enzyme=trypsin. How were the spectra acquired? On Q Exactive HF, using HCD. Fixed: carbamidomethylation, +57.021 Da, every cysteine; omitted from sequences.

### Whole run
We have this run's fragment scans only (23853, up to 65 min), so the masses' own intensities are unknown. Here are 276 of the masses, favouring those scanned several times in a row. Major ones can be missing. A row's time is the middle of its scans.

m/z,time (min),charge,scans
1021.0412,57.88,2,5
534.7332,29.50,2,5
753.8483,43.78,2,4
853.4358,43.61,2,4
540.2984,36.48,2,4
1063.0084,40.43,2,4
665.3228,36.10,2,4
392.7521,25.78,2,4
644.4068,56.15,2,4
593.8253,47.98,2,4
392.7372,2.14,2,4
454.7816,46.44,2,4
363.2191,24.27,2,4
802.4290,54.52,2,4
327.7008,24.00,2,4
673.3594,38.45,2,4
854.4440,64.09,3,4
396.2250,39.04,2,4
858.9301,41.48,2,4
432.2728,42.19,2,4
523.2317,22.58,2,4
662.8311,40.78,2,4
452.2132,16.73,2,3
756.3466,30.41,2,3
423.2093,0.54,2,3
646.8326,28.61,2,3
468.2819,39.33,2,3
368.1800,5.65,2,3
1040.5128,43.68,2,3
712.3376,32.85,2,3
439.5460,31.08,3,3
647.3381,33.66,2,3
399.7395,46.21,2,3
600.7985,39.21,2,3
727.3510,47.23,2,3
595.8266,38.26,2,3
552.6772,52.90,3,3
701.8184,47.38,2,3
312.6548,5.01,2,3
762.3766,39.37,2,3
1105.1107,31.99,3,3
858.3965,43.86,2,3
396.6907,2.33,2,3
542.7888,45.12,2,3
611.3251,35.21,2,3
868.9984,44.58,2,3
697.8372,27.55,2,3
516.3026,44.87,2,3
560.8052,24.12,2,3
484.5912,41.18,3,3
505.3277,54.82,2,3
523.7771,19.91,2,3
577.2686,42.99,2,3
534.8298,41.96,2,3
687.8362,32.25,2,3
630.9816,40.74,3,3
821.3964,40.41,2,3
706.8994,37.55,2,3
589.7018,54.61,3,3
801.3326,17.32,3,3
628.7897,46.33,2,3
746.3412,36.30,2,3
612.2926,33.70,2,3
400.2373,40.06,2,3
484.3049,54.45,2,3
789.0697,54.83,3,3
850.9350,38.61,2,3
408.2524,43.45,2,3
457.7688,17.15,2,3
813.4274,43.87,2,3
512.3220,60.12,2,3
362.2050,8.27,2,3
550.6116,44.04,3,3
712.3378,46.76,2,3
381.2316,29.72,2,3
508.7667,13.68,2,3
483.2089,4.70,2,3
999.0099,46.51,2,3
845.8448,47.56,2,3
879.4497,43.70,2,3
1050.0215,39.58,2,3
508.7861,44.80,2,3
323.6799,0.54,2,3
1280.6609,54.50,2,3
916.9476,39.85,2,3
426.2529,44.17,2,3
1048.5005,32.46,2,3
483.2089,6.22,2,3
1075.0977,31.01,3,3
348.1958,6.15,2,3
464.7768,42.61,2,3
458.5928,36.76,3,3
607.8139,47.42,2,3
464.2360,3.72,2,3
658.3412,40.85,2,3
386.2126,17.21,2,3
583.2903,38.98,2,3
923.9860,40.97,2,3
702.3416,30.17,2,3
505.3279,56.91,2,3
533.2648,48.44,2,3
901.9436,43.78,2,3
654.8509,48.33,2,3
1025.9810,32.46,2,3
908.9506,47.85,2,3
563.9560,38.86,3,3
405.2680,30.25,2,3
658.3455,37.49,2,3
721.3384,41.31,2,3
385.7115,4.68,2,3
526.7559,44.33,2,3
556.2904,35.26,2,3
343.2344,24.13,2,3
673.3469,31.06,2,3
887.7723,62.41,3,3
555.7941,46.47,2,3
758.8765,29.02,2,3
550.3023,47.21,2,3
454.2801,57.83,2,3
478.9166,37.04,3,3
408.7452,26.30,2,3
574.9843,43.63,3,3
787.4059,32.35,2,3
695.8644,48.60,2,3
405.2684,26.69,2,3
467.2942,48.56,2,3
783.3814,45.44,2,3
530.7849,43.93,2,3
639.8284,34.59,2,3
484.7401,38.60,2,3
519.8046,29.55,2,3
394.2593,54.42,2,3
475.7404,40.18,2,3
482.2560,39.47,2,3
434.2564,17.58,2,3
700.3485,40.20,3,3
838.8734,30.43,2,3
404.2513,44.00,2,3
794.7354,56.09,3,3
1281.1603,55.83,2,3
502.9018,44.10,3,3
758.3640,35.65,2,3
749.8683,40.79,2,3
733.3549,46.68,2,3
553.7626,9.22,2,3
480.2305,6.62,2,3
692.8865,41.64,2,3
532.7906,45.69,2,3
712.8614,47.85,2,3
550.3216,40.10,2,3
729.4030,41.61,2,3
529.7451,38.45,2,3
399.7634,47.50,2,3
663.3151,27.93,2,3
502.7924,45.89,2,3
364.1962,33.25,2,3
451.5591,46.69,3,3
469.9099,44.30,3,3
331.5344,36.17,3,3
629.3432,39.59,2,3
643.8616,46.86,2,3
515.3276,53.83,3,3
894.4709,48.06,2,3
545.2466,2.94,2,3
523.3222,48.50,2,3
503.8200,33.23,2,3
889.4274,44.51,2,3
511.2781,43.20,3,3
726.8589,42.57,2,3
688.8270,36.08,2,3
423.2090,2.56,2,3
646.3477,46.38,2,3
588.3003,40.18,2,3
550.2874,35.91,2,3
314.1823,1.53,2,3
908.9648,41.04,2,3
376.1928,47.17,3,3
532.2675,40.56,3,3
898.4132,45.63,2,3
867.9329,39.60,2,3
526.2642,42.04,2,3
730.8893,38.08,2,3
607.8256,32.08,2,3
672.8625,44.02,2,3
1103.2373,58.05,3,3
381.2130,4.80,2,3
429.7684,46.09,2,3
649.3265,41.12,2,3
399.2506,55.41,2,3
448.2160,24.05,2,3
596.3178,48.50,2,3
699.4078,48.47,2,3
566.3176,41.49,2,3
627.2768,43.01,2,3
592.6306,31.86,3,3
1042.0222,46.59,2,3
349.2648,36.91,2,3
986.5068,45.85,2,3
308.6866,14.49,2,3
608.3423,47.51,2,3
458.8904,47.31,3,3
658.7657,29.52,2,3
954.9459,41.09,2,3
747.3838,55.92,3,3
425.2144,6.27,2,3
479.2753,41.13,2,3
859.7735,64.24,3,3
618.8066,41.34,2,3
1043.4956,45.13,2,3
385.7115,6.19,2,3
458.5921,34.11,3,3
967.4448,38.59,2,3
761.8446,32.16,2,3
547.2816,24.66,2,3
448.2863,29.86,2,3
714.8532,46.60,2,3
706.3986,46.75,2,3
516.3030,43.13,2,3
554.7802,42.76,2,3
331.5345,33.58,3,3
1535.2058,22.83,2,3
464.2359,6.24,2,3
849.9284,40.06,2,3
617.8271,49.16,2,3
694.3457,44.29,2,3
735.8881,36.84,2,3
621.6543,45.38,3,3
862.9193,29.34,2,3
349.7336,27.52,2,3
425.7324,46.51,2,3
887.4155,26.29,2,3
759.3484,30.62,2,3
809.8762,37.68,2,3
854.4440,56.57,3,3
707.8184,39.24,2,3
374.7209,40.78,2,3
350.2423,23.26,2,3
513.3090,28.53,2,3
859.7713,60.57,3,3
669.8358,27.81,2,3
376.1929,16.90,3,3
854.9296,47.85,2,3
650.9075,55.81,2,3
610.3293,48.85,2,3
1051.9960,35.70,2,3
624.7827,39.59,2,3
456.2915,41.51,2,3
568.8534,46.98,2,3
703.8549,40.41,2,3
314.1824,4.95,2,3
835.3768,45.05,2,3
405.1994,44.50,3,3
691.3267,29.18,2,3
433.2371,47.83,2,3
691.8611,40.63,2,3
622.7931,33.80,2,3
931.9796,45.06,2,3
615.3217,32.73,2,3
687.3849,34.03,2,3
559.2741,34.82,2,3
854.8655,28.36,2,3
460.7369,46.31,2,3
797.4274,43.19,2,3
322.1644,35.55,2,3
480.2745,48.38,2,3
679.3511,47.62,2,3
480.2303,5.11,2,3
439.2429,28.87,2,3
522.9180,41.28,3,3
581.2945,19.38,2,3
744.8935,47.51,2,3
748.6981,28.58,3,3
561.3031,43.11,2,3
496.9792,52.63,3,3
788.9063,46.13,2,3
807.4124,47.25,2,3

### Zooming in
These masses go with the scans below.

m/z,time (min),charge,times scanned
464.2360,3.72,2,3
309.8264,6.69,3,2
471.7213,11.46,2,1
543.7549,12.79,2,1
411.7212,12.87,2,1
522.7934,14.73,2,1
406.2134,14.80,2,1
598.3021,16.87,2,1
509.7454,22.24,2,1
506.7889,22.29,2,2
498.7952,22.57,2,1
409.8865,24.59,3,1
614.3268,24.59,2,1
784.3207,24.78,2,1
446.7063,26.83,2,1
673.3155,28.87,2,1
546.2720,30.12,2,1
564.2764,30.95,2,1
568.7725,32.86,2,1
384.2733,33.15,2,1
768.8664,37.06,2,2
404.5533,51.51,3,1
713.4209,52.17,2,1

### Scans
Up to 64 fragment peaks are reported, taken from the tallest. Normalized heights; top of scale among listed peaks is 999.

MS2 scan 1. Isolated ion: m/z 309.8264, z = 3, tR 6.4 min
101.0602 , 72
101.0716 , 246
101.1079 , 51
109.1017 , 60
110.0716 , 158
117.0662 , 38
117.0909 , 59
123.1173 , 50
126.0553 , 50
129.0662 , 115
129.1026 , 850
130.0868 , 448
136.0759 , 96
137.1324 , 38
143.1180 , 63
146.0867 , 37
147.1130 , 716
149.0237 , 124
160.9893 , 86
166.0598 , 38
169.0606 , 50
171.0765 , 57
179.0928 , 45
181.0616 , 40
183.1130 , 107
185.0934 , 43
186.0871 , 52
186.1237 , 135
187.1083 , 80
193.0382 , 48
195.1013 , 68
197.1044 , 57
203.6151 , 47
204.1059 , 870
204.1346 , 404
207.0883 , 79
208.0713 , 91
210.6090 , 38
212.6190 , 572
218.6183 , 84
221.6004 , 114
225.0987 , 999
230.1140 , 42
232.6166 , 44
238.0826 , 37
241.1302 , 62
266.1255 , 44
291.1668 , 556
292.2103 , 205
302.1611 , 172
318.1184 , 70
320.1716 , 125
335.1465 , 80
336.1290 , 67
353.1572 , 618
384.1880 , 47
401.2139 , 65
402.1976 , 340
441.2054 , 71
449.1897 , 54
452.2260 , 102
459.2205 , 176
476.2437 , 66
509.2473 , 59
Marked peaks:
| m/z | ion |
|---|---|
| 101.0716 | immonium Q |
| 101.1079 | immonium K |
| 110.0716 | immonium H |
| 129.1026 | y1-H2O |
| 130.0868 | y1-NH3 |
| 146.0867 | y3++ |
| 147.1130 | y1 |
| 186.0871 | GQ internal |
| 186.1237 | y2-H2O |
| 187.1083 | y2-NH3 |
| 197.1044 | a2 |
| 204.1346 | y2 |
| 207.0883 | b2-H2O |
| 225.0987 | b2 |
| 230.1140 | y5-NH3++ |
| 266.1255 | HQ internal |
| 291.1668 | y3 |
| 335.1465 | b3-H2O |
| 336.1290 | b3-NH3 |
| 353.1572 | b3 |
| 401.2139 | y4-H2O |
| 402.1976 | y4-NH3 |
| 452.2260 | b4 |
| 459.2205 | y5-NH3 |
| 476.2437 | y5 |
| 509.2473 | b5 |
Hits:
1. SHQVGQSGK (confident, 99%)

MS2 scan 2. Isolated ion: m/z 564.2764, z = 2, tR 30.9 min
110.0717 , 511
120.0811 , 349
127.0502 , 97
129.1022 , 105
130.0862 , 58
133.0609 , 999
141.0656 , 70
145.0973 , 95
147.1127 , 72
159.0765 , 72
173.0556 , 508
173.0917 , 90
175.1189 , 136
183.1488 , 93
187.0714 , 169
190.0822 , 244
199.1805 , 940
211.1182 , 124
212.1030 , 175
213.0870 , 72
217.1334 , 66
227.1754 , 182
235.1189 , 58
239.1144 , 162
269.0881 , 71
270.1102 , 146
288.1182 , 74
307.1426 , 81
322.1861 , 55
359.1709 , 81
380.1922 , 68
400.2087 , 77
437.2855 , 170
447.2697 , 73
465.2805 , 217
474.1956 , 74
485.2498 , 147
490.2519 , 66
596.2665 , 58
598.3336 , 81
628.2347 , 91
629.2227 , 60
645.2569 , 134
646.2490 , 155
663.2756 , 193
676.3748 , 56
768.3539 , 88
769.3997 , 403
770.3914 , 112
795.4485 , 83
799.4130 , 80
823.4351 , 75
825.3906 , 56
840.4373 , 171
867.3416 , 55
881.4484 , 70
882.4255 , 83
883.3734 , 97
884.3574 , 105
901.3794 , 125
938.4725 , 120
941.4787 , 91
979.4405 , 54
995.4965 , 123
Marked peaks:
| m/z | ion |
|---|---|
| 120.0811 | immonium F |
| 159.0765 | a2 |
| 175.1189 | y1 |
| 187.0714 | b2 |
| 270.1102 | b3-H2O |
| 288.1182 | b3 |
| 322.1861 | y2 |
| 485.2498 | y3 |
| 598.3336 | y4 |
| 769.3997 | y6 |
| 840.4373 | y7 |
| 941.4787 | y8 |
Hits:
1. ADTAGNLYFR (confident, 99%)

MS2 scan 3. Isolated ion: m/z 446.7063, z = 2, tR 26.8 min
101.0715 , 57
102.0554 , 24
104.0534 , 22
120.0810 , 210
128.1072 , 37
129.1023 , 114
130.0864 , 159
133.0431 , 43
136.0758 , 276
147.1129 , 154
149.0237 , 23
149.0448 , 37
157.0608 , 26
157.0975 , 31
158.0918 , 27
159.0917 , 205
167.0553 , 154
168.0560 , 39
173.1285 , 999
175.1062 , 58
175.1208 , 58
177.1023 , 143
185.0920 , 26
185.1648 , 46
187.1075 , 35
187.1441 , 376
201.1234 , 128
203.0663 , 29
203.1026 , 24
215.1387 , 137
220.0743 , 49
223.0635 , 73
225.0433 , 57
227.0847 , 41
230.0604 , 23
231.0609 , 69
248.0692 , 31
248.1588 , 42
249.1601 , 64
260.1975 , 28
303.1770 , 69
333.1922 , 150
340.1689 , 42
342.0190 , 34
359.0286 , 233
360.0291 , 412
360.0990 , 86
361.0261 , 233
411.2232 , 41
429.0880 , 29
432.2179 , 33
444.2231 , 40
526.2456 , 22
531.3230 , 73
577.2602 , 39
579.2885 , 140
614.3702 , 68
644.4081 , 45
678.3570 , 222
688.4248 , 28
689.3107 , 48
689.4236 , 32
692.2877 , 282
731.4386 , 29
Marked peaks:
| m/z | ion |
|---|---|
| 102.0554 | immonium E |
| 129.1023 | y1-H2O |
| 130.0864 | y1-NH3 |
| 147.1129 | y1 |
| 159.0917 | immonium W |
| 173.1285 | a2 |
| 201.1234 | b2 |
| 333.1922 | y2 |
| 444.2231 | y3-H2O |
| 577.2602 | y4 |
| 692.2877 | y5 |
Hits:
1. SLDDEWK (probable, 90%)

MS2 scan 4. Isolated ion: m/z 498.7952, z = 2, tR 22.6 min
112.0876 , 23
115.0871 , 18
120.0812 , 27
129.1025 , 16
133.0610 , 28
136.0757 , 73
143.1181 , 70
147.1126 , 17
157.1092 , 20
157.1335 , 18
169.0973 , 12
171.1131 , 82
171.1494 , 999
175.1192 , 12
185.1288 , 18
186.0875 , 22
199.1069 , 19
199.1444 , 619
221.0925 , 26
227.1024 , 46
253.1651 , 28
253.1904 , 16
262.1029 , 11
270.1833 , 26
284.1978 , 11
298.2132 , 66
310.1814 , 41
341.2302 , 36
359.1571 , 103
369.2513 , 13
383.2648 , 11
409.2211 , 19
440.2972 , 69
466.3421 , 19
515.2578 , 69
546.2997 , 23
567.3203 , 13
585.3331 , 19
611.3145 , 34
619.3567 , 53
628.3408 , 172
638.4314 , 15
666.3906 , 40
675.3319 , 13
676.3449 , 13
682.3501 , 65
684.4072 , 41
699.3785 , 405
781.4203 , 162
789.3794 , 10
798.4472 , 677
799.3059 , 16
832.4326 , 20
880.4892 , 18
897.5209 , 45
Marked peaks:
| m/z | ion |
|---|---|
| 112.0876 | immonium R-NH3 |
| 133.0610 | y1 |
| 143.1181 | VA-CO internal |
| 157.1335 | AI-CO internal |
| 171.1131 | VA internal |
| 171.1494 | a2 |
| 185.1288 | AI internal |
| 199.1069 | PE-CO internal |
| 199.1444 | b2 |
| 227.1024 | PE internal |
| 262.1029 | y2 |
| 270.1833 | VVA internal |
| 284.1978 | VAI internal |
| 298.2132 | b3 |
| 341.2302 | AIR internal |
| 359.1571 | y3 |
| 369.2513 | b4 |
| 383.2648 | VVAI internal |
| 440.2972 | VAIR internal |
| 515.2578 | y4 |
| 611.3145 | y5-NH3 |
| 628.3408 | y5 |
| 638.4314 | b6 |
| 682.3501 | y6-NH3 |
| 699.3785 | y6 |
| 781.4203 | y7-NH3 |
| 798.4472 | y7 |
| 880.4892 | y8-NH3 |
| 897.5209 | y8 |
Hits:
1. VVVAIRPEN (confident, 99%)

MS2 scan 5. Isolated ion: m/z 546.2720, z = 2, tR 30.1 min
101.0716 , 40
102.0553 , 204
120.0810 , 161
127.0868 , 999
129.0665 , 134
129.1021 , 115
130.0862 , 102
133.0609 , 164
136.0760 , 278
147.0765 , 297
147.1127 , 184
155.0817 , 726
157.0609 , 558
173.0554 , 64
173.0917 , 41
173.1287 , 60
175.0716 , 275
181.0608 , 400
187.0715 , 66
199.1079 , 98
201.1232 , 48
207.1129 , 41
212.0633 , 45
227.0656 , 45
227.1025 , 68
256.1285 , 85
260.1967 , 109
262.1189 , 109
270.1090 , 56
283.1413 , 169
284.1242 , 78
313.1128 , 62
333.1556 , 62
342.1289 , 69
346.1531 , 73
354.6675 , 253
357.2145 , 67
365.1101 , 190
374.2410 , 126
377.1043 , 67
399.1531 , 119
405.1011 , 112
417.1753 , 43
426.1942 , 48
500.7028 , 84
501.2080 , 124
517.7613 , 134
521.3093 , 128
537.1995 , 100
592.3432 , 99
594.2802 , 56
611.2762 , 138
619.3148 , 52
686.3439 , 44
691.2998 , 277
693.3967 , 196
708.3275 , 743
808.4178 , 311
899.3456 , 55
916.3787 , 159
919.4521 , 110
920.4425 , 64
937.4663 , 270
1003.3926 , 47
Marked peaks:
| m/z | ion |
|---|---|
| 102.0553 | immonium E |
| 120.0810 | immonium F |
| 127.0868 | a2 |
| 129.1021 | y1-H2O |
| 130.0862 | y1-NH3 |
| 147.1127 | y1 |
| 155.0817 | b2 |
| 256.1285 | a3 |
| 260.1967 | y2 |
| 284.1242 | b3 |
| 333.1556 | AFN internal |
| 342.1289 | PED internal |
| 357.2145 | y3-NH3 |
| 374.2410 | y3 |
| 399.1531 | b4 |
| 517.7613 | y9++ |
| 521.3093 | y4 |
| 592.3432 | y5 |
| 693.3967 | y6 |
| 808.4178 | y7 |
| 919.4521 | y8-H2O |
| 920.4425 | y8-NH3 |
| 937.4663 | y8 |
Hits:
1. GPEDTAFNLK (confident, 99%)

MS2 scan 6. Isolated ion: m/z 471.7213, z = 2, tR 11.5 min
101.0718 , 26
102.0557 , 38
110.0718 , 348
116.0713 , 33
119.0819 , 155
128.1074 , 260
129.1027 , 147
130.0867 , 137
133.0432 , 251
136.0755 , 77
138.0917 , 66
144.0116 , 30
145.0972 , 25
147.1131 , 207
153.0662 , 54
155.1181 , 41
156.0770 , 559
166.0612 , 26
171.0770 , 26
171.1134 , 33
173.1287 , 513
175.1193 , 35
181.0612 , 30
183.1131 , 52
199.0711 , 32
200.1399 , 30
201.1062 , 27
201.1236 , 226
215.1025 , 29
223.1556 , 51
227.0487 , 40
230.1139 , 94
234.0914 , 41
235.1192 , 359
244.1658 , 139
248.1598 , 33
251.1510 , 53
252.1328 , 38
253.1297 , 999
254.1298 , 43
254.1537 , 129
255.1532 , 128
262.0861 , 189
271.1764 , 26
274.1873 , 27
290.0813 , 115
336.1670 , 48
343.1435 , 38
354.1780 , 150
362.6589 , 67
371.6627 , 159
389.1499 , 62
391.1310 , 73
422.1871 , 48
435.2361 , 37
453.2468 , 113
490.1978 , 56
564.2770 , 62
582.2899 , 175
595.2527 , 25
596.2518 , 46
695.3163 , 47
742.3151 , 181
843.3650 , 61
Marked peaks:
| m/z | ion |
|---|---|
| 102.0557 | immonium E |
| 110.0718 | immonium H |
| 133.0432 | immonium C(cam) |
| 156.0770 | y1 |
| 173.1287 | a2 |
| 183.1131 | b2-H2O |
| 201.1236 | b2 |
| 234.0914 | TC-CO internal |
| 235.1192 | y2-H2O |
| 253.1297 | y2 |
| 262.0861 | TC internal |
| 290.0813 | CE internal |
| 336.1670 | y3-H2O |
| 343.1435 | b3-H2O |
| 354.1780 | y3 |
| 362.6589 | y6-H2O++ |
| 371.6627 | y6++ |
| 389.1499 | CEV internal |
| 391.1310 | TCE internal |
| 422.1871 | y7++ |
| 435.2361 | y4-H2O |
| 453.2468 | y4 |
| 490.1978 | b4 |
| 564.2770 | y5-H2O |
| 582.2899 | y5 |
| 742.3151 | y6 |
| 843.3650 | y7 |
Hits:
1. VTCEVTPH (confident, 99%)

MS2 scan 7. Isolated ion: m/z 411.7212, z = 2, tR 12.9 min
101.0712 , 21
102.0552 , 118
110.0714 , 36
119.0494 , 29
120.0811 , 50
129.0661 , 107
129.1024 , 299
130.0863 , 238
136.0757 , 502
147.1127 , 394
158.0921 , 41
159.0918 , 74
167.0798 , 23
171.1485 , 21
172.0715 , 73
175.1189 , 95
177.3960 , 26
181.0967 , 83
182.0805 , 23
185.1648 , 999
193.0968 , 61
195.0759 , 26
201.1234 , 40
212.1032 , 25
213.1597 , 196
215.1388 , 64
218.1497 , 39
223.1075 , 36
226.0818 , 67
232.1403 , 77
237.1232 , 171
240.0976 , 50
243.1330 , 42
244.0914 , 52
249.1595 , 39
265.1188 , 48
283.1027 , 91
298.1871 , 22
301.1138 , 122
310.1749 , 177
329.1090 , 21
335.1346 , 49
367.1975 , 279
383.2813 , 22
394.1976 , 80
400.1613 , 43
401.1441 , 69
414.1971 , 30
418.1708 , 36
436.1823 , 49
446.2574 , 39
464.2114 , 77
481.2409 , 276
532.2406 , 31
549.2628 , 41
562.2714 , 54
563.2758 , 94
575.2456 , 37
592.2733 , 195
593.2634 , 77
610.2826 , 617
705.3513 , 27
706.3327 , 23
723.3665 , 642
Marked peaks:
| m/z | ion |
|---|---|
| 102.0552 | immonium E |
| 129.1024 | y1-H2O |
| 130.0863 | y1-NH3 |
| 136.0757 | immonium Y |
| 147.1127 | y1 |
| 172.0715 | NG internal |
| 185.1648 | a2 |
| 213.1597 | b2 |
| 215.1388 | LE-CO internal |
| 226.0818 | EN-H2O internal |
| 243.1330 | LE internal |
| 244.0914 | EN internal |
| 283.1027 | ENG-H2O internal |
| 301.1138 | ENG internal |
| 310.1749 | y2 |
| 335.1346 | NGY internal |
| 367.1975 | y3 |
| 414.1971 | LENG internal |
| 464.2114 | y4-NH3 |
| 481.2409 | y4 |
| 592.2733 | y5-H2O |
| 610.2826 | y5 |
| 705.3513 | y6-H2O |
| 723.3665 | y6 |
Hits:
1. VLENGYK (confident, 99%)

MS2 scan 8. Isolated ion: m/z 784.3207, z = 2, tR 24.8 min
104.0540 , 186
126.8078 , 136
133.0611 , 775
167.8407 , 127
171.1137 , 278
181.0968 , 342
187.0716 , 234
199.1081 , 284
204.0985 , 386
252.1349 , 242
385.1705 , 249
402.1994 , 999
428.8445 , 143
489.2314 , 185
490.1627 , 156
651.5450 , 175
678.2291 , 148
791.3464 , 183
Marked peaks:
| m/z | ion |
|---|---|
| 104.0540 | immonium M |
| 133.0611 | y1 |
| 171.1137 | PT-CO internal |
| 181.0968 | PT-H2O internal |
| 187.0716 | y2-NH3 |
| 199.1081 | PT internal |
| 204.0985 | y2 |
| 385.1705 | y4-NH3 |
| 402.1994 | y4 |
| 489.2314 | y5 |
| 490.1627 | b5 |
| 678.2291 | b7 |
Hits:
1. MGDADGMVSGSASPTAN (probable, 90%)

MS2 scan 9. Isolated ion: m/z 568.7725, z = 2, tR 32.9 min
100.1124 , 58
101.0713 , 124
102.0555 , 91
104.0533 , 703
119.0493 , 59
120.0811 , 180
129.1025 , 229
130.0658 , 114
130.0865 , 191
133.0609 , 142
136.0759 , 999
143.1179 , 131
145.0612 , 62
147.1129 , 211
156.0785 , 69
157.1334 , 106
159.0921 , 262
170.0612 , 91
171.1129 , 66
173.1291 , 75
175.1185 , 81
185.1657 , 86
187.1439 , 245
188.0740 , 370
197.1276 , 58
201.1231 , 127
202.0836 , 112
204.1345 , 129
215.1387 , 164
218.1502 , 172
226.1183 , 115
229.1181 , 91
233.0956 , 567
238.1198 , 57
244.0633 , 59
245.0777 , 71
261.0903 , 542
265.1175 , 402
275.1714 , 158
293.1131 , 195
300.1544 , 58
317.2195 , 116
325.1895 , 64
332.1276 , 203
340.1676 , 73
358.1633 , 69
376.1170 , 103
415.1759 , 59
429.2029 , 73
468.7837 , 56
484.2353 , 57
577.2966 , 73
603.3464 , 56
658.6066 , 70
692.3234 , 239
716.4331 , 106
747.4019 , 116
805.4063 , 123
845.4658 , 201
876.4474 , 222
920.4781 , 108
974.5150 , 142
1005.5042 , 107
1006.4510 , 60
Marked peaks:
| m/z | ion |
|---|---|
| 102.0555 | immonium E |
| 104.0533 | immonium M |
| 129.1025 | y1-H2O |
| 130.0865 | y1-NH3 |
| 147.1129 | y1 |
| 201.1231 | y2-NH3 |
| 218.1502 | y2 |
| 233.0956 | a2 |
| 261.0903 | b2 |
| 300.1544 | AID internal |
| 317.2195 | y3 |
| 332.1276 | b3 |
| 358.1633 | IDE internal |
| 376.1170 | DEM internal |
| 577.2966 | y5 |
| 692.3234 | y6 |
| 805.4063 | y7 |
| 876.4474 | y8 |
| 1005.5042 | y9 |
Hits:
1. MEAIDEMVAK (confident, 99%)

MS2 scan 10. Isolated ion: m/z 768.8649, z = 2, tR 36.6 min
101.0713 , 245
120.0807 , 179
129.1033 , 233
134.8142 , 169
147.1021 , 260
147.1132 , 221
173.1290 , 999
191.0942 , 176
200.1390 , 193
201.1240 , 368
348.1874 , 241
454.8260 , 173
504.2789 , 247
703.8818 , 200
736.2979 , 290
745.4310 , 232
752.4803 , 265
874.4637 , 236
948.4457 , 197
Marked peaks:
| m/z | ion |
|---|---|
| 101.0713 | immonium Q |
| 129.1033 | y1-H2O |
| 147.1132 | y1 |
| 173.1290 | a2 |
| 201.1240 | b2 |
| 348.1874 | y3 |
| 504.2789 | y5 |
| 874.4637 | y8 |
Hits:
1. SLEDSMEIQGVNSK (probable, 90%)

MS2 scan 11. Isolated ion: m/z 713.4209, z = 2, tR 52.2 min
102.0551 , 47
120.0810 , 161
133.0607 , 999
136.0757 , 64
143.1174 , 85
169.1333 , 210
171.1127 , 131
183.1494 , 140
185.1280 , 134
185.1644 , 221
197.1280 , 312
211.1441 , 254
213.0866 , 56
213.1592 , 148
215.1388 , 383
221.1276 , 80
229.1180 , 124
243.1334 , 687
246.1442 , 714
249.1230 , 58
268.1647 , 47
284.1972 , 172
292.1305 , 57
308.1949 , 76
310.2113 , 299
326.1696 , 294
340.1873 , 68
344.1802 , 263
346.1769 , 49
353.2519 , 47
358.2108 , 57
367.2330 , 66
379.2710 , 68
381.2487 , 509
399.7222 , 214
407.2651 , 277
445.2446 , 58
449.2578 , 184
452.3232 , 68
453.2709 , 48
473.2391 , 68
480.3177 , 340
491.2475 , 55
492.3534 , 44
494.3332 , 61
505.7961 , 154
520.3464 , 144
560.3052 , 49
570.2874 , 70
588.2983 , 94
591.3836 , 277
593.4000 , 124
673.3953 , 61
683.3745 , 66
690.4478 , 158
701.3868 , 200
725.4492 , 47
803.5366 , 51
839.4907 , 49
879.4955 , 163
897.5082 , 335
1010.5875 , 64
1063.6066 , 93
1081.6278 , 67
Marked peaks:
| m/z | ion |
|---|---|
| 102.0551 | immonium E |
| 120.0810 | immonium F |
| 133.0607 | y1 |
| 143.1174 | AV-CO internal |
| 169.1333 | PV-CO internal |
| 171.1127 | AV internal |
| 183.1494 | PL-CO internal |
| 185.1280 | IA internal |
| 185.1644 | VI-CO internal |
| 197.1280 | PV internal |
| 211.1441 | PL internal |
| 213.1592 | VI internal |
| 215.1388 | a2 |
| 221.1276 | TF-CO internal |
| 229.1180 | y2-NH3 |
| 243.1334 | b2 |
| 246.1442 | y2 |
| 249.1230 | TF internal |
| 284.1972 | VIA internal |
| 308.1949 | PLP internal |
| 310.2113 | LPV internal |
| 326.1696 | b3-H2O |
| 344.1802 | b3 |
| 346.1769 | TFP internal |
| 358.2108 | FPL internal |
| 381.2487 | PVIA internal |
| 407.2651 | PLPV internal |
| 473.2391 | b4-H2O |
| 480.3177 | PVIAV internal |
| 491.2475 | b4 |
| 520.3464 | PLPVI internal |
| 560.3052 | a5 |
| 570.2874 | b5-H2O |
| 588.2983 | b5 |
| 591.3836 | PLPVIA internal |
| 593.4000 | PVIAVI internal |
| 673.3953 | a6 |
| 683.3745 | b6-H2O |
| 701.3868 | b6 |
| 725.4492 | y7 |
| 879.4955 | b8-H2O |
| 897.5082 | b8 |
| 1010.5875 | b9 |
| 1063.6066 | b10-H2O |
| 1081.6278 | b10 |
Hits:
1. IETFPLPVIAVIN (confident, 99%)

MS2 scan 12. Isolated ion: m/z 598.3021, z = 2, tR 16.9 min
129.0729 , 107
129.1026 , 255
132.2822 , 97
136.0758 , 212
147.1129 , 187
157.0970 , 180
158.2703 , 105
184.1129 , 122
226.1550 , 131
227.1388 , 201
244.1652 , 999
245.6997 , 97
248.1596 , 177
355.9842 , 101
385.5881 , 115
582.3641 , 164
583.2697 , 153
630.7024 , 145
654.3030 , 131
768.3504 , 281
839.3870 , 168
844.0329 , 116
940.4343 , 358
Marked peaks:
| m/z | ion |
|---|---|
| 129.1026 | a2 |
| 136.0758 | immonium Y |
| 147.1129 | y1 |
| 157.0970 | b2 |
| 248.1596 | y2 |
| 583.2697 | y5 |
| 654.3030 | y6 |
| 768.3504 | y7 |
| 839.3870 | y8 |
| 940.4343 | y9 |
Hits:
1. VGVTANAGYDTK (confident, 99%)

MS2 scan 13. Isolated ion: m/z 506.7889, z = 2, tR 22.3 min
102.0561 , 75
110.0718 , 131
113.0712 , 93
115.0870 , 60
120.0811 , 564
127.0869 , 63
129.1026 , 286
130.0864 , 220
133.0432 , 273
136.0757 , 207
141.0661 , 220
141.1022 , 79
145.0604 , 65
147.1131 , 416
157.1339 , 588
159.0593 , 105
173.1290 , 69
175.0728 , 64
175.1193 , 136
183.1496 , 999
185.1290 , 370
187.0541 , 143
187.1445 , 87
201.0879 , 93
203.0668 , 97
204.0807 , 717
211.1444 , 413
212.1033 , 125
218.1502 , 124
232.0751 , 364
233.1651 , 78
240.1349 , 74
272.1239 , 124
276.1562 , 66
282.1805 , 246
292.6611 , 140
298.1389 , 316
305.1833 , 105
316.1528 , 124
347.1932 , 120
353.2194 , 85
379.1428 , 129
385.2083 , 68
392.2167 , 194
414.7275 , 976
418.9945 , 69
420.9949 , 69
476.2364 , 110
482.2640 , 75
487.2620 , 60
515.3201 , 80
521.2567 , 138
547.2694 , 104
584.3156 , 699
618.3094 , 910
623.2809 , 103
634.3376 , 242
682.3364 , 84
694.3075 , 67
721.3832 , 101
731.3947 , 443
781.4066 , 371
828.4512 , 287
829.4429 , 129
Marked peaks:
| m/z | ion |
|---|---|
| 102.0561 | immonium E |
| 129.1026 | y1-H2O |
| 130.0864 | y1-NH3 |
| 147.1131 | y1 |
| 157.1339 | a2 |
| 185.1290 | b2 |
| 272.1239 | AAE internal |
| 276.1562 | y2 |
| 282.1805 | b3 |
| 347.1932 | y3 |
| 353.2194 | APLA internal |
| 385.2083 | LAAE internal |
| 414.7275 | y8++ |
| 476.2364 | y4 |
| 482.2640 | PLAAE internal |
| 547.2694 | y5 |
| 618.3094 | y6 |
| 731.3947 | y7 |
| 828.4512 | y8 |
Hits:
1. LAPLAAEAEK (confident, 99%)

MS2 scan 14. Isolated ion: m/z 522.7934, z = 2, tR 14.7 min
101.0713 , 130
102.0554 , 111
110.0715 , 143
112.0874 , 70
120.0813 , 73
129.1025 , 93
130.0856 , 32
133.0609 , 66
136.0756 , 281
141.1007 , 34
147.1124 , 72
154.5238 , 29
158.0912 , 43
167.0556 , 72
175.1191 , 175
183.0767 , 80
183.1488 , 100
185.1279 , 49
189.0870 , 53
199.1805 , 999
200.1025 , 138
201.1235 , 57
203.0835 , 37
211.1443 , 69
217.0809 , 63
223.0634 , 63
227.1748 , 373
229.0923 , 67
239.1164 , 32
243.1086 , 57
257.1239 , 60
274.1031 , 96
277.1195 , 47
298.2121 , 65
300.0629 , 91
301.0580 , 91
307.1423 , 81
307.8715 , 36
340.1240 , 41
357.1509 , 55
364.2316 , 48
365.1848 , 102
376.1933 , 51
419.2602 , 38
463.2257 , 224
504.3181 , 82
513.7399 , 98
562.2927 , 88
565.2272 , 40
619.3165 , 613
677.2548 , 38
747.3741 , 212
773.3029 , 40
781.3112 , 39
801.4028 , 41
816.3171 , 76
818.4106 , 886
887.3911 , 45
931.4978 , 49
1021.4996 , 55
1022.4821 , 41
Marked peaks:
| m/z | ion |
|---|---|
| 101.0713 | immonium Q |
| 112.0874 | immonium R-NH3 |
| 158.0912 | y1-NH3 |
| 175.1191 | y1 |
| 185.1279 | IA internal |
| 199.1805 | a2 |
| 200.1025 | AQ internal |
| 227.1748 | b2 |
| 257.1239 | AQG internal |
| 298.2121 | b3 |
| 365.1848 | y7-H2O++ |
| 376.1933 | y3 |
| 463.2257 | y4 |
| 562.2927 | y5 |
| 619.3165 | y6 |
| 747.3741 | y7 |
| 818.4106 | y8 |
| 931.4978 | y9 |
Hits:
1. LIAQGVSSNR (confident, 99%)

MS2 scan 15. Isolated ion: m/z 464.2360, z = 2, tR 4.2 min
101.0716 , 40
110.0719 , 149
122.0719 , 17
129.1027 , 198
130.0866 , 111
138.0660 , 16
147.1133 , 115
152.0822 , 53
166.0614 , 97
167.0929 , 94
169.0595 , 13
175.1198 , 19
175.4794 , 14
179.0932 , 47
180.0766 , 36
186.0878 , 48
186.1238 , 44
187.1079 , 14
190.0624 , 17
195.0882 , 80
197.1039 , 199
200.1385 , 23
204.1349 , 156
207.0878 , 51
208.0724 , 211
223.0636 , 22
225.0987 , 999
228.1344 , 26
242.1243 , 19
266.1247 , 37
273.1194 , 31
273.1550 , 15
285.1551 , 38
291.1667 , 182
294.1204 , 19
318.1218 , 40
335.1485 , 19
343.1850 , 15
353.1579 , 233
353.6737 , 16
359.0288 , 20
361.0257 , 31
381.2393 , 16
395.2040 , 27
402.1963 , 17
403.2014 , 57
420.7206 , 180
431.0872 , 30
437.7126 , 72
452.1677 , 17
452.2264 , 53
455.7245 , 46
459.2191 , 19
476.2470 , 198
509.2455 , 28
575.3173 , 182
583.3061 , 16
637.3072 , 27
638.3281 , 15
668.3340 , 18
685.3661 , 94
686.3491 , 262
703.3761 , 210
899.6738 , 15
The same neutral mass as scan 1, at another charge, but 2 min earlier. Shared peaks include scan 1's b2, b3, b4, b5, y1, y2, y3 and y5.
Marked peaks:
| m/z | ion |
|---|---|
| 101.0716 | immonium Q |
| 110.0719 | immonium H |
| 129.1027 | y1-H2O |
| 130.0866 | y1-NH3 |
| 147.1133 | y1 |
| 186.0878 | GQ internal |
| 186.1238 | y2-H2O |
| 187.1079 | y2-NH3 |
| 197.1039 | a2 |
| 200.1385 | QV-CO internal |
| 204.1349 | y2 |
| 207.0878 | b2-H2O |
| 225.0987 | b2 |
| 228.1344 | QV internal |
| 266.1247 | HQ internal |
| 273.1194 | GQS internal |
| 273.1550 | y3-H2O |
| 285.1551 | QVG internal |
| 291.1667 | y3 |
| 335.1485 | b3-H2O |
| 343.1850 | y7-H2O++ |
| 353.1579 | b3 |
| 402.1963 | y4-NH3 |
| 420.7206 | y8++ |
| 452.2264 | b4 |
| 455.7245 | parent-NH3++ |
| 459.2191 | y5-NH3 |
| 476.2470 | y5 |
| 509.2455 | b5 |
| 575.3173 | y6 |
| 637.3072 | b6 |
| 685.3661 | y7-H2O |
| 686.3491 | y7-NH3 |
| 703.3761 | y7 |
Hits:
1. SHQVGQSGK (confident, 99%)

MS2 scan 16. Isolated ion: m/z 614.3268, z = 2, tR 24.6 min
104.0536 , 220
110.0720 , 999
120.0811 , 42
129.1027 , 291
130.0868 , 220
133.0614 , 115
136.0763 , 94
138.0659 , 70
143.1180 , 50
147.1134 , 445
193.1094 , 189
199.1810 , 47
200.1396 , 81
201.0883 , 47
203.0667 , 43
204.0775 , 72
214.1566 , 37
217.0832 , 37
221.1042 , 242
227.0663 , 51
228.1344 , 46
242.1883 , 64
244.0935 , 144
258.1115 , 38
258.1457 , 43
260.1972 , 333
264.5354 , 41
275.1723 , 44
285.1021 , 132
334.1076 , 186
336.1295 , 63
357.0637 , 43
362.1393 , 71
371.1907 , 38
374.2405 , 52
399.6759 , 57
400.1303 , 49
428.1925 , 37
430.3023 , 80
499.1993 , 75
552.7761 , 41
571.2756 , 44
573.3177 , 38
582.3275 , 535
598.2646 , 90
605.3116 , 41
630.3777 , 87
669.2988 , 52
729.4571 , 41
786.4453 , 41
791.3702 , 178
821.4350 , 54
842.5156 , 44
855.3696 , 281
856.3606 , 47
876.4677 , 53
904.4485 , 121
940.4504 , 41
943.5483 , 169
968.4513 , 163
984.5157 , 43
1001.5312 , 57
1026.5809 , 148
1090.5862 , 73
Marked peaks:
| m/z | ion |
|---|---|
| 104.0536 | immonium M |
| 110.0720 | immonium H |
| 129.1027 | y1-H2O |
| 130.0868 | y1-NH3 |
| 147.1134 | y1 |
| 201.0883 | AE internal |
| 221.1042 | b2-CH4SO |
| 242.1883 | y2-H2O |
| 258.1115 | AEG internal |
| 260.1972 | y2 |
| 285.1021 | b2 |
| 336.1295 | b3-CH4SO |
| 362.1393 | M[Oxidation]DV internal |
| 371.1907 | AEGI internal |
| 399.6759 | b7++ |
| 400.1303 | b3 |
| 428.1925 | b8++ |
| 430.3023 | y4 |
| 499.1993 | b4 |
| 582.3275 | parent-CH4SO++ |
| 598.2646 | b5 |
| 605.3116 | parent-H2O++ |
| 630.3777 | y6 |
| 669.2988 | b6 |
| 729.4571 | y7 |
| 791.3702 | b8-CH4SO |
| 855.3696 | b8 |
| 904.4485 | b9-CH4SO |
| 943.5483 | y9 |
| 968.4513 | b9 |
| 1026.5809 | y10-CH4SO |
| 1090.5862 | y10 |
Hits:
1. HM[Oxidation]DVVAEGIIK (probable, 90%)

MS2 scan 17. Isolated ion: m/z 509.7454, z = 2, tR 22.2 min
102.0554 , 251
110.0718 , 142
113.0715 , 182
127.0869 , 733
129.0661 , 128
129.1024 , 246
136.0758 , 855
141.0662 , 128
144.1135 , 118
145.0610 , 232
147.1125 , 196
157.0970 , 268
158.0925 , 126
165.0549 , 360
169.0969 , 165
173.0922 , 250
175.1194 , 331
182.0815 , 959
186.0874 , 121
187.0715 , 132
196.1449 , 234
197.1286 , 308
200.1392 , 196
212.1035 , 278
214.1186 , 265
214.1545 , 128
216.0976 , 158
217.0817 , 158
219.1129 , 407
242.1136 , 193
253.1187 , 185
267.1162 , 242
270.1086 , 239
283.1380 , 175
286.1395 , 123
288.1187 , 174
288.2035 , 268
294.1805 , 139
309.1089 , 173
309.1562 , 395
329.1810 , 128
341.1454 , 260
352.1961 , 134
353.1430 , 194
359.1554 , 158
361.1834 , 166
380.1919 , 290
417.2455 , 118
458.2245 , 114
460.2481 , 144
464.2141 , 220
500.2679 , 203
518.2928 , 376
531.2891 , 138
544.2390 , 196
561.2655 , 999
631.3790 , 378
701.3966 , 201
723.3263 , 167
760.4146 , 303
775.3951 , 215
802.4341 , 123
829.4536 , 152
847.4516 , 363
Marked peaks:
| m/z | ion |
|---|---|
| 102.0554 | immonium E |
| 129.1024 | a2 |
| 136.0758 | immonium Y |
| 157.0970 | b2 |
| 182.0815 | y1 |
| 253.1187 | y2 |
| 270.1086 | GET-H2O internal |
| 283.1380 | PNA internal |
| 286.1395 | b3 |
| 288.1187 | GET internal |
| 309.1562 | PPN internal |
| 359.1554 | GETA internal |
| 380.1919 | APPN internal |
| 458.2245 | b5 |
| 464.2141 | y4 |
| 544.2390 | y5-NH3 |
| 561.2655 | y5 |
Hits:
1. VGETAPPNAY (confident, 99%)

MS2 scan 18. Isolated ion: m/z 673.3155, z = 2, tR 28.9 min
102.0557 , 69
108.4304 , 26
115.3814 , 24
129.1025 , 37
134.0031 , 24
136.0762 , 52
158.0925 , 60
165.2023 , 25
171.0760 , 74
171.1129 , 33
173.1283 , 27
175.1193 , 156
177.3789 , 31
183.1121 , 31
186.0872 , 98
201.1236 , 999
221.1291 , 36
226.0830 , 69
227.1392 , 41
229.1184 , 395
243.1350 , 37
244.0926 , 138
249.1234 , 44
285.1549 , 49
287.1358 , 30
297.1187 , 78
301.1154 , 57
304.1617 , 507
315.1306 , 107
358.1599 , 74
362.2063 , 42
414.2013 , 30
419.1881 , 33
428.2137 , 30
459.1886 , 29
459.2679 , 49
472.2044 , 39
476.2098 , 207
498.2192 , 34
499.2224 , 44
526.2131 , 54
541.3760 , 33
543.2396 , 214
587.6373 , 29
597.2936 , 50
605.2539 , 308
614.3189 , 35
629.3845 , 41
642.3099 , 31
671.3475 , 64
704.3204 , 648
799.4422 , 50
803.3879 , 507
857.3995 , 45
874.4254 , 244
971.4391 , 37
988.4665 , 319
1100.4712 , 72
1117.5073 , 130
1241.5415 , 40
Marked peaks:
| m/z | ion |
|---|---|
| 102.0557 | immonium E |
| 158.0925 | y1-NH3 |
| 171.1129 | AV internal |
| 175.1193 | y1 |
| 186.0872 | NA internal |
| 201.1236 | a2 |
| 226.0830 | EN-H2O internal |
| 229.1184 | b2 |
| 243.1350 | LE internal |
| 244.0926 | EN internal |
| 285.1549 | NAV internal |
| 287.1358 | y2-NH3 |
| 297.1187 | ENA-H2O internal |
| 304.1617 | y2 |
| 315.1306 | ENA internal |
| 358.1599 | b3 |
| 414.2013 | ENAV internal |
| 419.1881 | y3 |
| 428.2137 | LENA internal |
| 459.1886 | y4-NH3 |
| 472.2044 | b4 |
| 476.2098 | y4 |
| 526.2131 | b5-NH3 |
| 543.2396 | b5 |
| 605.2539 | y5 |
| 642.3099 | b6 |
| 704.3204 | y6 |
| 803.3879 | y7 |
| 857.3995 | y8-NH3 |
| 874.4254 | y8 |
| 971.4391 | y9-NH3 |
| 988.4665 | y9 |
| 1117.5073 | y10 |
Hits:
1. DLENAVVEGDER (confident, 99%)

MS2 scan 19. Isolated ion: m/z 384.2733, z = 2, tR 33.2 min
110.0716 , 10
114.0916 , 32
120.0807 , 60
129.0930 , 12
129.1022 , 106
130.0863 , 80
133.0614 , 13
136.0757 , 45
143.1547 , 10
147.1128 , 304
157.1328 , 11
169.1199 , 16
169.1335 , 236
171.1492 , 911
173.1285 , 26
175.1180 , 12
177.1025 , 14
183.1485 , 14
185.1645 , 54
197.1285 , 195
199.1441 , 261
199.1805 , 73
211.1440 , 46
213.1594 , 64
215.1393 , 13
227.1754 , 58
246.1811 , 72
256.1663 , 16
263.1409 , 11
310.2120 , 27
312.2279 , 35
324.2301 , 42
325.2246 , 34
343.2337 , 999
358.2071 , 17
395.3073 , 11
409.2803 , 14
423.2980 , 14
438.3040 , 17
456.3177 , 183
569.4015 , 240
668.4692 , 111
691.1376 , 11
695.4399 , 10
Marked peaks:
| m/z | ion |
|---|---|
| 129.1022 | y1-H2O |
| 130.0863 | y1-NH3 |
| 147.1128 | y1 |
| 169.1335 | PV-CO internal |
| 171.1492 | a2 |
| 183.1485 | LP-CO internal |
| 185.1645 | VL-CO internal |
| 197.1285 | PV internal |
| 199.1441 | b2 |
| 199.1805 | LL-CO internal |
| 211.1440 | LP internal |
| 213.1594 | VL internal |
| 227.1754 | LL internal |
| 246.1811 | y2 |
| 310.2120 | LPV internal |
| 312.2279 | b3 |
| 324.2301 | LLP internal |
| 325.2246 | y3-H2O |
| 343.2337 | y3 |
| 423.2980 | VLLP internal |
| 438.3040 | y4-H2O |
| 456.3177 | y4 |
| 569.4015 | y5 |
| 668.4692 | y6 |
Hits:
1. VVLLPVK (confident, 99%)

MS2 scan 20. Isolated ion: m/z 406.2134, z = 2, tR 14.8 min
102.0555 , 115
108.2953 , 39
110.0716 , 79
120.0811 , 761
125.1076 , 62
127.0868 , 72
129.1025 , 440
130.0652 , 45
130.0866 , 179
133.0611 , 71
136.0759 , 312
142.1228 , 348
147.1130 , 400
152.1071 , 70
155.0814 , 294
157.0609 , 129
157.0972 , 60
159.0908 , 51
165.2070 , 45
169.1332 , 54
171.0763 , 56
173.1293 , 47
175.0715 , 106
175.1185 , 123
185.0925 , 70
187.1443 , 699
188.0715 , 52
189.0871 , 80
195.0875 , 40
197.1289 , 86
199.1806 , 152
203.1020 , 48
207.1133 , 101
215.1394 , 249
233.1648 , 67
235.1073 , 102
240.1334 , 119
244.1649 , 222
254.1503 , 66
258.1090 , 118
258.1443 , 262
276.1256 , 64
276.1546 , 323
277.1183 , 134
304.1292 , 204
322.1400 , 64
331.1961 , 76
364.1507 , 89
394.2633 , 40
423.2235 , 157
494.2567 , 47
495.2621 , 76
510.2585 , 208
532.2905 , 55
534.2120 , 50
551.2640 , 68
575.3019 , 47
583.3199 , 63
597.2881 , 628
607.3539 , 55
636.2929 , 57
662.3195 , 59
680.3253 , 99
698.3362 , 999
Marked peaks:
| m/z | ion |
|---|---|
| 102.0555 | immonium E |
| 120.0811 | immonium F |
| 129.1025 | y1-H2O |
| 130.0866 | y1-NH3 |
| 147.1130 | y1 |
| 157.0609 | SS-H2O internal |
| 171.0763 | TS-H2O internal |
| 175.0715 | SS internal |
| 187.1443 | a2 |
| 189.0871 | TS internal |
| 197.1289 | b2-H2O |
| 207.1133 | SF-CO internal |
| 215.1394 | b2 |
| 235.1073 | SF internal |
| 258.1443 | y2-H2O |
| 276.1546 | y2 |
| 277.1183 | FE internal |
| 304.1292 | SSF-H2O internal |
| 322.1400 | SSF internal |
| 364.1507 | SFE internal |
| 423.2235 | y3 |
| 510.2585 | y4 |
| 597.2881 | y5 |
| 680.3253 | y6-H2O |
| 698.3362 | y6 |
Hits:
1. ITSSFEK (confident, 99%)

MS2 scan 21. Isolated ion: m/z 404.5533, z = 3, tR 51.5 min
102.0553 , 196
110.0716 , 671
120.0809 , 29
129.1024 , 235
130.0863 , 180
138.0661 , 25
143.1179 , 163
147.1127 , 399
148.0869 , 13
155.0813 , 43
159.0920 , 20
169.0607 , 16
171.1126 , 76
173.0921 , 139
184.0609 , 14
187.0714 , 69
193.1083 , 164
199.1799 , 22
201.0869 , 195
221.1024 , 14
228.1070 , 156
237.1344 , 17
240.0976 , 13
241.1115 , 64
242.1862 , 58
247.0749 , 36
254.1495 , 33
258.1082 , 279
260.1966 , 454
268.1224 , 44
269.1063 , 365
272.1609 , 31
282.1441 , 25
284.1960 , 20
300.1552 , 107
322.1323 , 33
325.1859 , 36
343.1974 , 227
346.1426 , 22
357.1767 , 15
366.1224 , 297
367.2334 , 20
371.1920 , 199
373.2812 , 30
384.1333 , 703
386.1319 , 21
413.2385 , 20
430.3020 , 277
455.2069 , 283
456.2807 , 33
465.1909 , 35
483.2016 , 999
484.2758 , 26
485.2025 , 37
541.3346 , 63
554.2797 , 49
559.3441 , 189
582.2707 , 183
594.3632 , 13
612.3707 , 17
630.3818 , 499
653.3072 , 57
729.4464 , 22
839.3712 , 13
Against scan 16, the neutral mass is about 16.00 Da lighter. The peaks in common include that scan's y1, y2, y4, y6 and y7. Shifted by that mass: that scan's b2 to 269.1063, b3 to 384.1333, b4 to 483.2016, b5 to 582.2707, b6 to 653.3072.
Marked peaks:
| m/z | ion |
|---|---|
| 102.0553 | immonium E |
| 110.0716 | immonium H |
| 129.1024 | y1-H2O |
| 130.0863 | y1-NH3 |
| 143.1179 | VA-CO internal |
| 147.1127 | y1 |
| 169.0607 | EG-H2O internal |
| 171.1126 | VA internal |
| 173.0921 | AE-CO internal |
| 187.0714 | EG internal |
| 201.0869 | AE internal |
| 240.0976 | AEG-H2O internal |
| 241.1115 | a2 |
| 242.1862 | y2-H2O |
| 247.0749 | MD internal |
| 258.1082 | AEG internal |
| 260.1966 | y2 |
| 269.1063 | b2 |
| 282.1441 | VAE-H2O internal |
| 284.1960 | GII internal |
| 300.1552 | VAE internal |
| 346.1426 | MDV internal |
| 357.1767 | VAEG internal |
| 366.1224 | b3-H2O |
| 371.1920 | AEGI internal |
| 373.2812 | y3 |
| 384.1333 | b3 |
| 413.2385 | EGII internal |
| 430.3020 | y4 |
| 455.2069 | a4 |
| 465.1909 | b4-H2O |
| 483.2016 | b4 |
| 541.3346 | y5-H2O |
| 559.3441 | y5 |
| 582.2707 | b5 |
| 612.3707 | y6-H2O |
| 630.3818 | y6 |
| 653.3072 | b6 |
| 729.4464 | y7 |
| 839.3712 | b8 |
Hits:
1. HMDVVAEGIIK (confident, 99%)

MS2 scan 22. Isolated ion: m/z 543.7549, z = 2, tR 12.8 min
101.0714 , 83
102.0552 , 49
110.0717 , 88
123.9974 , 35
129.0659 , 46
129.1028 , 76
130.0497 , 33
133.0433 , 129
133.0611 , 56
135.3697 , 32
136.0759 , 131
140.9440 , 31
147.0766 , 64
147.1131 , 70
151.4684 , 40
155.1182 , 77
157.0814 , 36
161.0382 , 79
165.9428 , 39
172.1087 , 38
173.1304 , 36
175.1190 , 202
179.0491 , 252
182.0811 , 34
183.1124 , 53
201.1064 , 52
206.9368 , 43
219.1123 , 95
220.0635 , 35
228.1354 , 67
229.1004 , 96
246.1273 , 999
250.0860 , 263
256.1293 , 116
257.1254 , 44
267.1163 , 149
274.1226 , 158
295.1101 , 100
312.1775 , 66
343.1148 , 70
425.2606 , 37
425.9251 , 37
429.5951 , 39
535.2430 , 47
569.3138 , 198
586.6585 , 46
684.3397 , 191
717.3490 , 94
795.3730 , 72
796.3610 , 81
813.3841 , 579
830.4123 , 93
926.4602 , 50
Marked peaks:
| m/z | ion |
|---|---|
| 102.0552 | immonium E |
| 110.0717 | immonium H |
| 133.0433 | a1 |
| 175.1190 | y1 |
| 246.1273 | a2 |
| 274.1226 | b2 |
| 312.1775 | y2 |
| 425.2606 | y3 |
| 535.2430 | parent-NH3++ |
| 569.3138 | y5 |
| 684.3397 | y6 |
| 795.3730 | y7-H2O |
| 796.3610 | y7-NH3 |
| 813.3841 | y7 |
| 926.4602 | y8 |
Hits:
1. CIEDGSIHR (confident, 99%)

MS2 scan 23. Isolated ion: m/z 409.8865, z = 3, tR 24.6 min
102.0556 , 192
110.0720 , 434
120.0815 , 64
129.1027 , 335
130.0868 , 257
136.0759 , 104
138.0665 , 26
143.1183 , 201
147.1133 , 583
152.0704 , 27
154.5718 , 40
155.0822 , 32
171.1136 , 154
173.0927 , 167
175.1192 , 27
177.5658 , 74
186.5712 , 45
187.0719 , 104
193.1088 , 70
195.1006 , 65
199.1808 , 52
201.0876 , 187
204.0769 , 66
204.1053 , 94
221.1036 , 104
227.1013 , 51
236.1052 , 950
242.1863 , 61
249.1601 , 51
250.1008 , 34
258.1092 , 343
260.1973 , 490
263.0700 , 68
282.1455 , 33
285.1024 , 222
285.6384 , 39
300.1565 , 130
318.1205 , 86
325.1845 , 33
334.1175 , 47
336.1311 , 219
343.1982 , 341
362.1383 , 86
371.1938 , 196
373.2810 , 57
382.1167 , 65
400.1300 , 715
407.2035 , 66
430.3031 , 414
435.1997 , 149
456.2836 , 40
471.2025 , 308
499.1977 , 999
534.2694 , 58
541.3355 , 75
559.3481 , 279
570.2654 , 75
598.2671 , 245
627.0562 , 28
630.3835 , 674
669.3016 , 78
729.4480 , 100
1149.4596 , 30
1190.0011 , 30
The same neutral mass as scan 16, in a different charge state and at about the same time. Shared peaks include that scan's b4, b5, b6, y1, y2, y4, y6 and y7.
Marked peaks:
| m/z | ion |
|---|---|
| 102.0556 | immonium E |
| 110.0720 | immonium H |
| 129.1027 | y1-H2O |
| 130.0868 | y1-NH3 |
| 143.1183 | VA-CO internal |
| 147.1133 | y1 |
| 171.1136 | VA internal |
| 173.0927 | AE-CO internal |
| 187.0719 | EG internal |
| 201.0876 | AE internal |
| 221.1036 | b2-CH4SO |
| 242.1863 | y2-H2O |
| 250.1008 | b4++ |
| 258.1092 | AEG internal |
| 260.1973 | y2 |
| 263.0700 | M[Oxidation]D internal |
| 282.1455 | VAE-H2O internal |
| 285.1024 | b2 |
| 300.1565 | VAE internal |
| 336.1311 | b3-CH4SO |
| 362.1383 | M[Oxidation]DV internal |
| 371.1938 | AEGI internal |
| 373.2810 | y3 |
| 382.1167 | b3-H2O |
| 400.1300 | b3 |
| 430.3031 | y4 |
| 435.1997 | b4-CH4SO |
| 471.2025 | a4 |
| 499.1977 | b4 |
| 534.2694 | b5-CH4SO |
| 541.3355 | y5-H2O |
| 559.3481 | y5 |
| 598.2671 | b5 |
| 630.3835 | y6 |
| 669.3016 | b6 |
| 729.4480 | y7 |
Hits:
1. HM[Oxidation]DVVAEGIIK (confident, 99%)

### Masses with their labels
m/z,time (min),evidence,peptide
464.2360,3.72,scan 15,SHQVGQSGK
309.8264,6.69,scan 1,SHQVGQSGK
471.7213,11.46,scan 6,VTCEVTPH
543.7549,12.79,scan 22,CIEDGSIHR
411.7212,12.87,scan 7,VLENGYK
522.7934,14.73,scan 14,LIAQGVSSNR
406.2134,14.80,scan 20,ITSSFEK
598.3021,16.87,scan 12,VGVTANAGYDTK
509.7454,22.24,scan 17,VGETAPPNAY
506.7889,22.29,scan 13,LAPLAAEAEK
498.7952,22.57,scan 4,VVVAIRPEN
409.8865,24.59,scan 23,HM[Oxidation]DVVAEGIIK
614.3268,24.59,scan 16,HM[Oxidation]DVVAEGIIK
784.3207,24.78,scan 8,MGDADGMVSGSASPTAN
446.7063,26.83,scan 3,SLDDEWK
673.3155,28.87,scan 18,DLENAVVEGDER
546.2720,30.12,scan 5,GPEDTAFNLK
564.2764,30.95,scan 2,ADTAGNLYFR
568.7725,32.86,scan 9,MEAIDEMVAK
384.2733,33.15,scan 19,VVLLPVK
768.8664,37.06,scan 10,SLEDSMEIQGVNSK
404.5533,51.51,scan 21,HMDVVAEGIIK
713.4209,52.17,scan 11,IETFPLPVIAVIN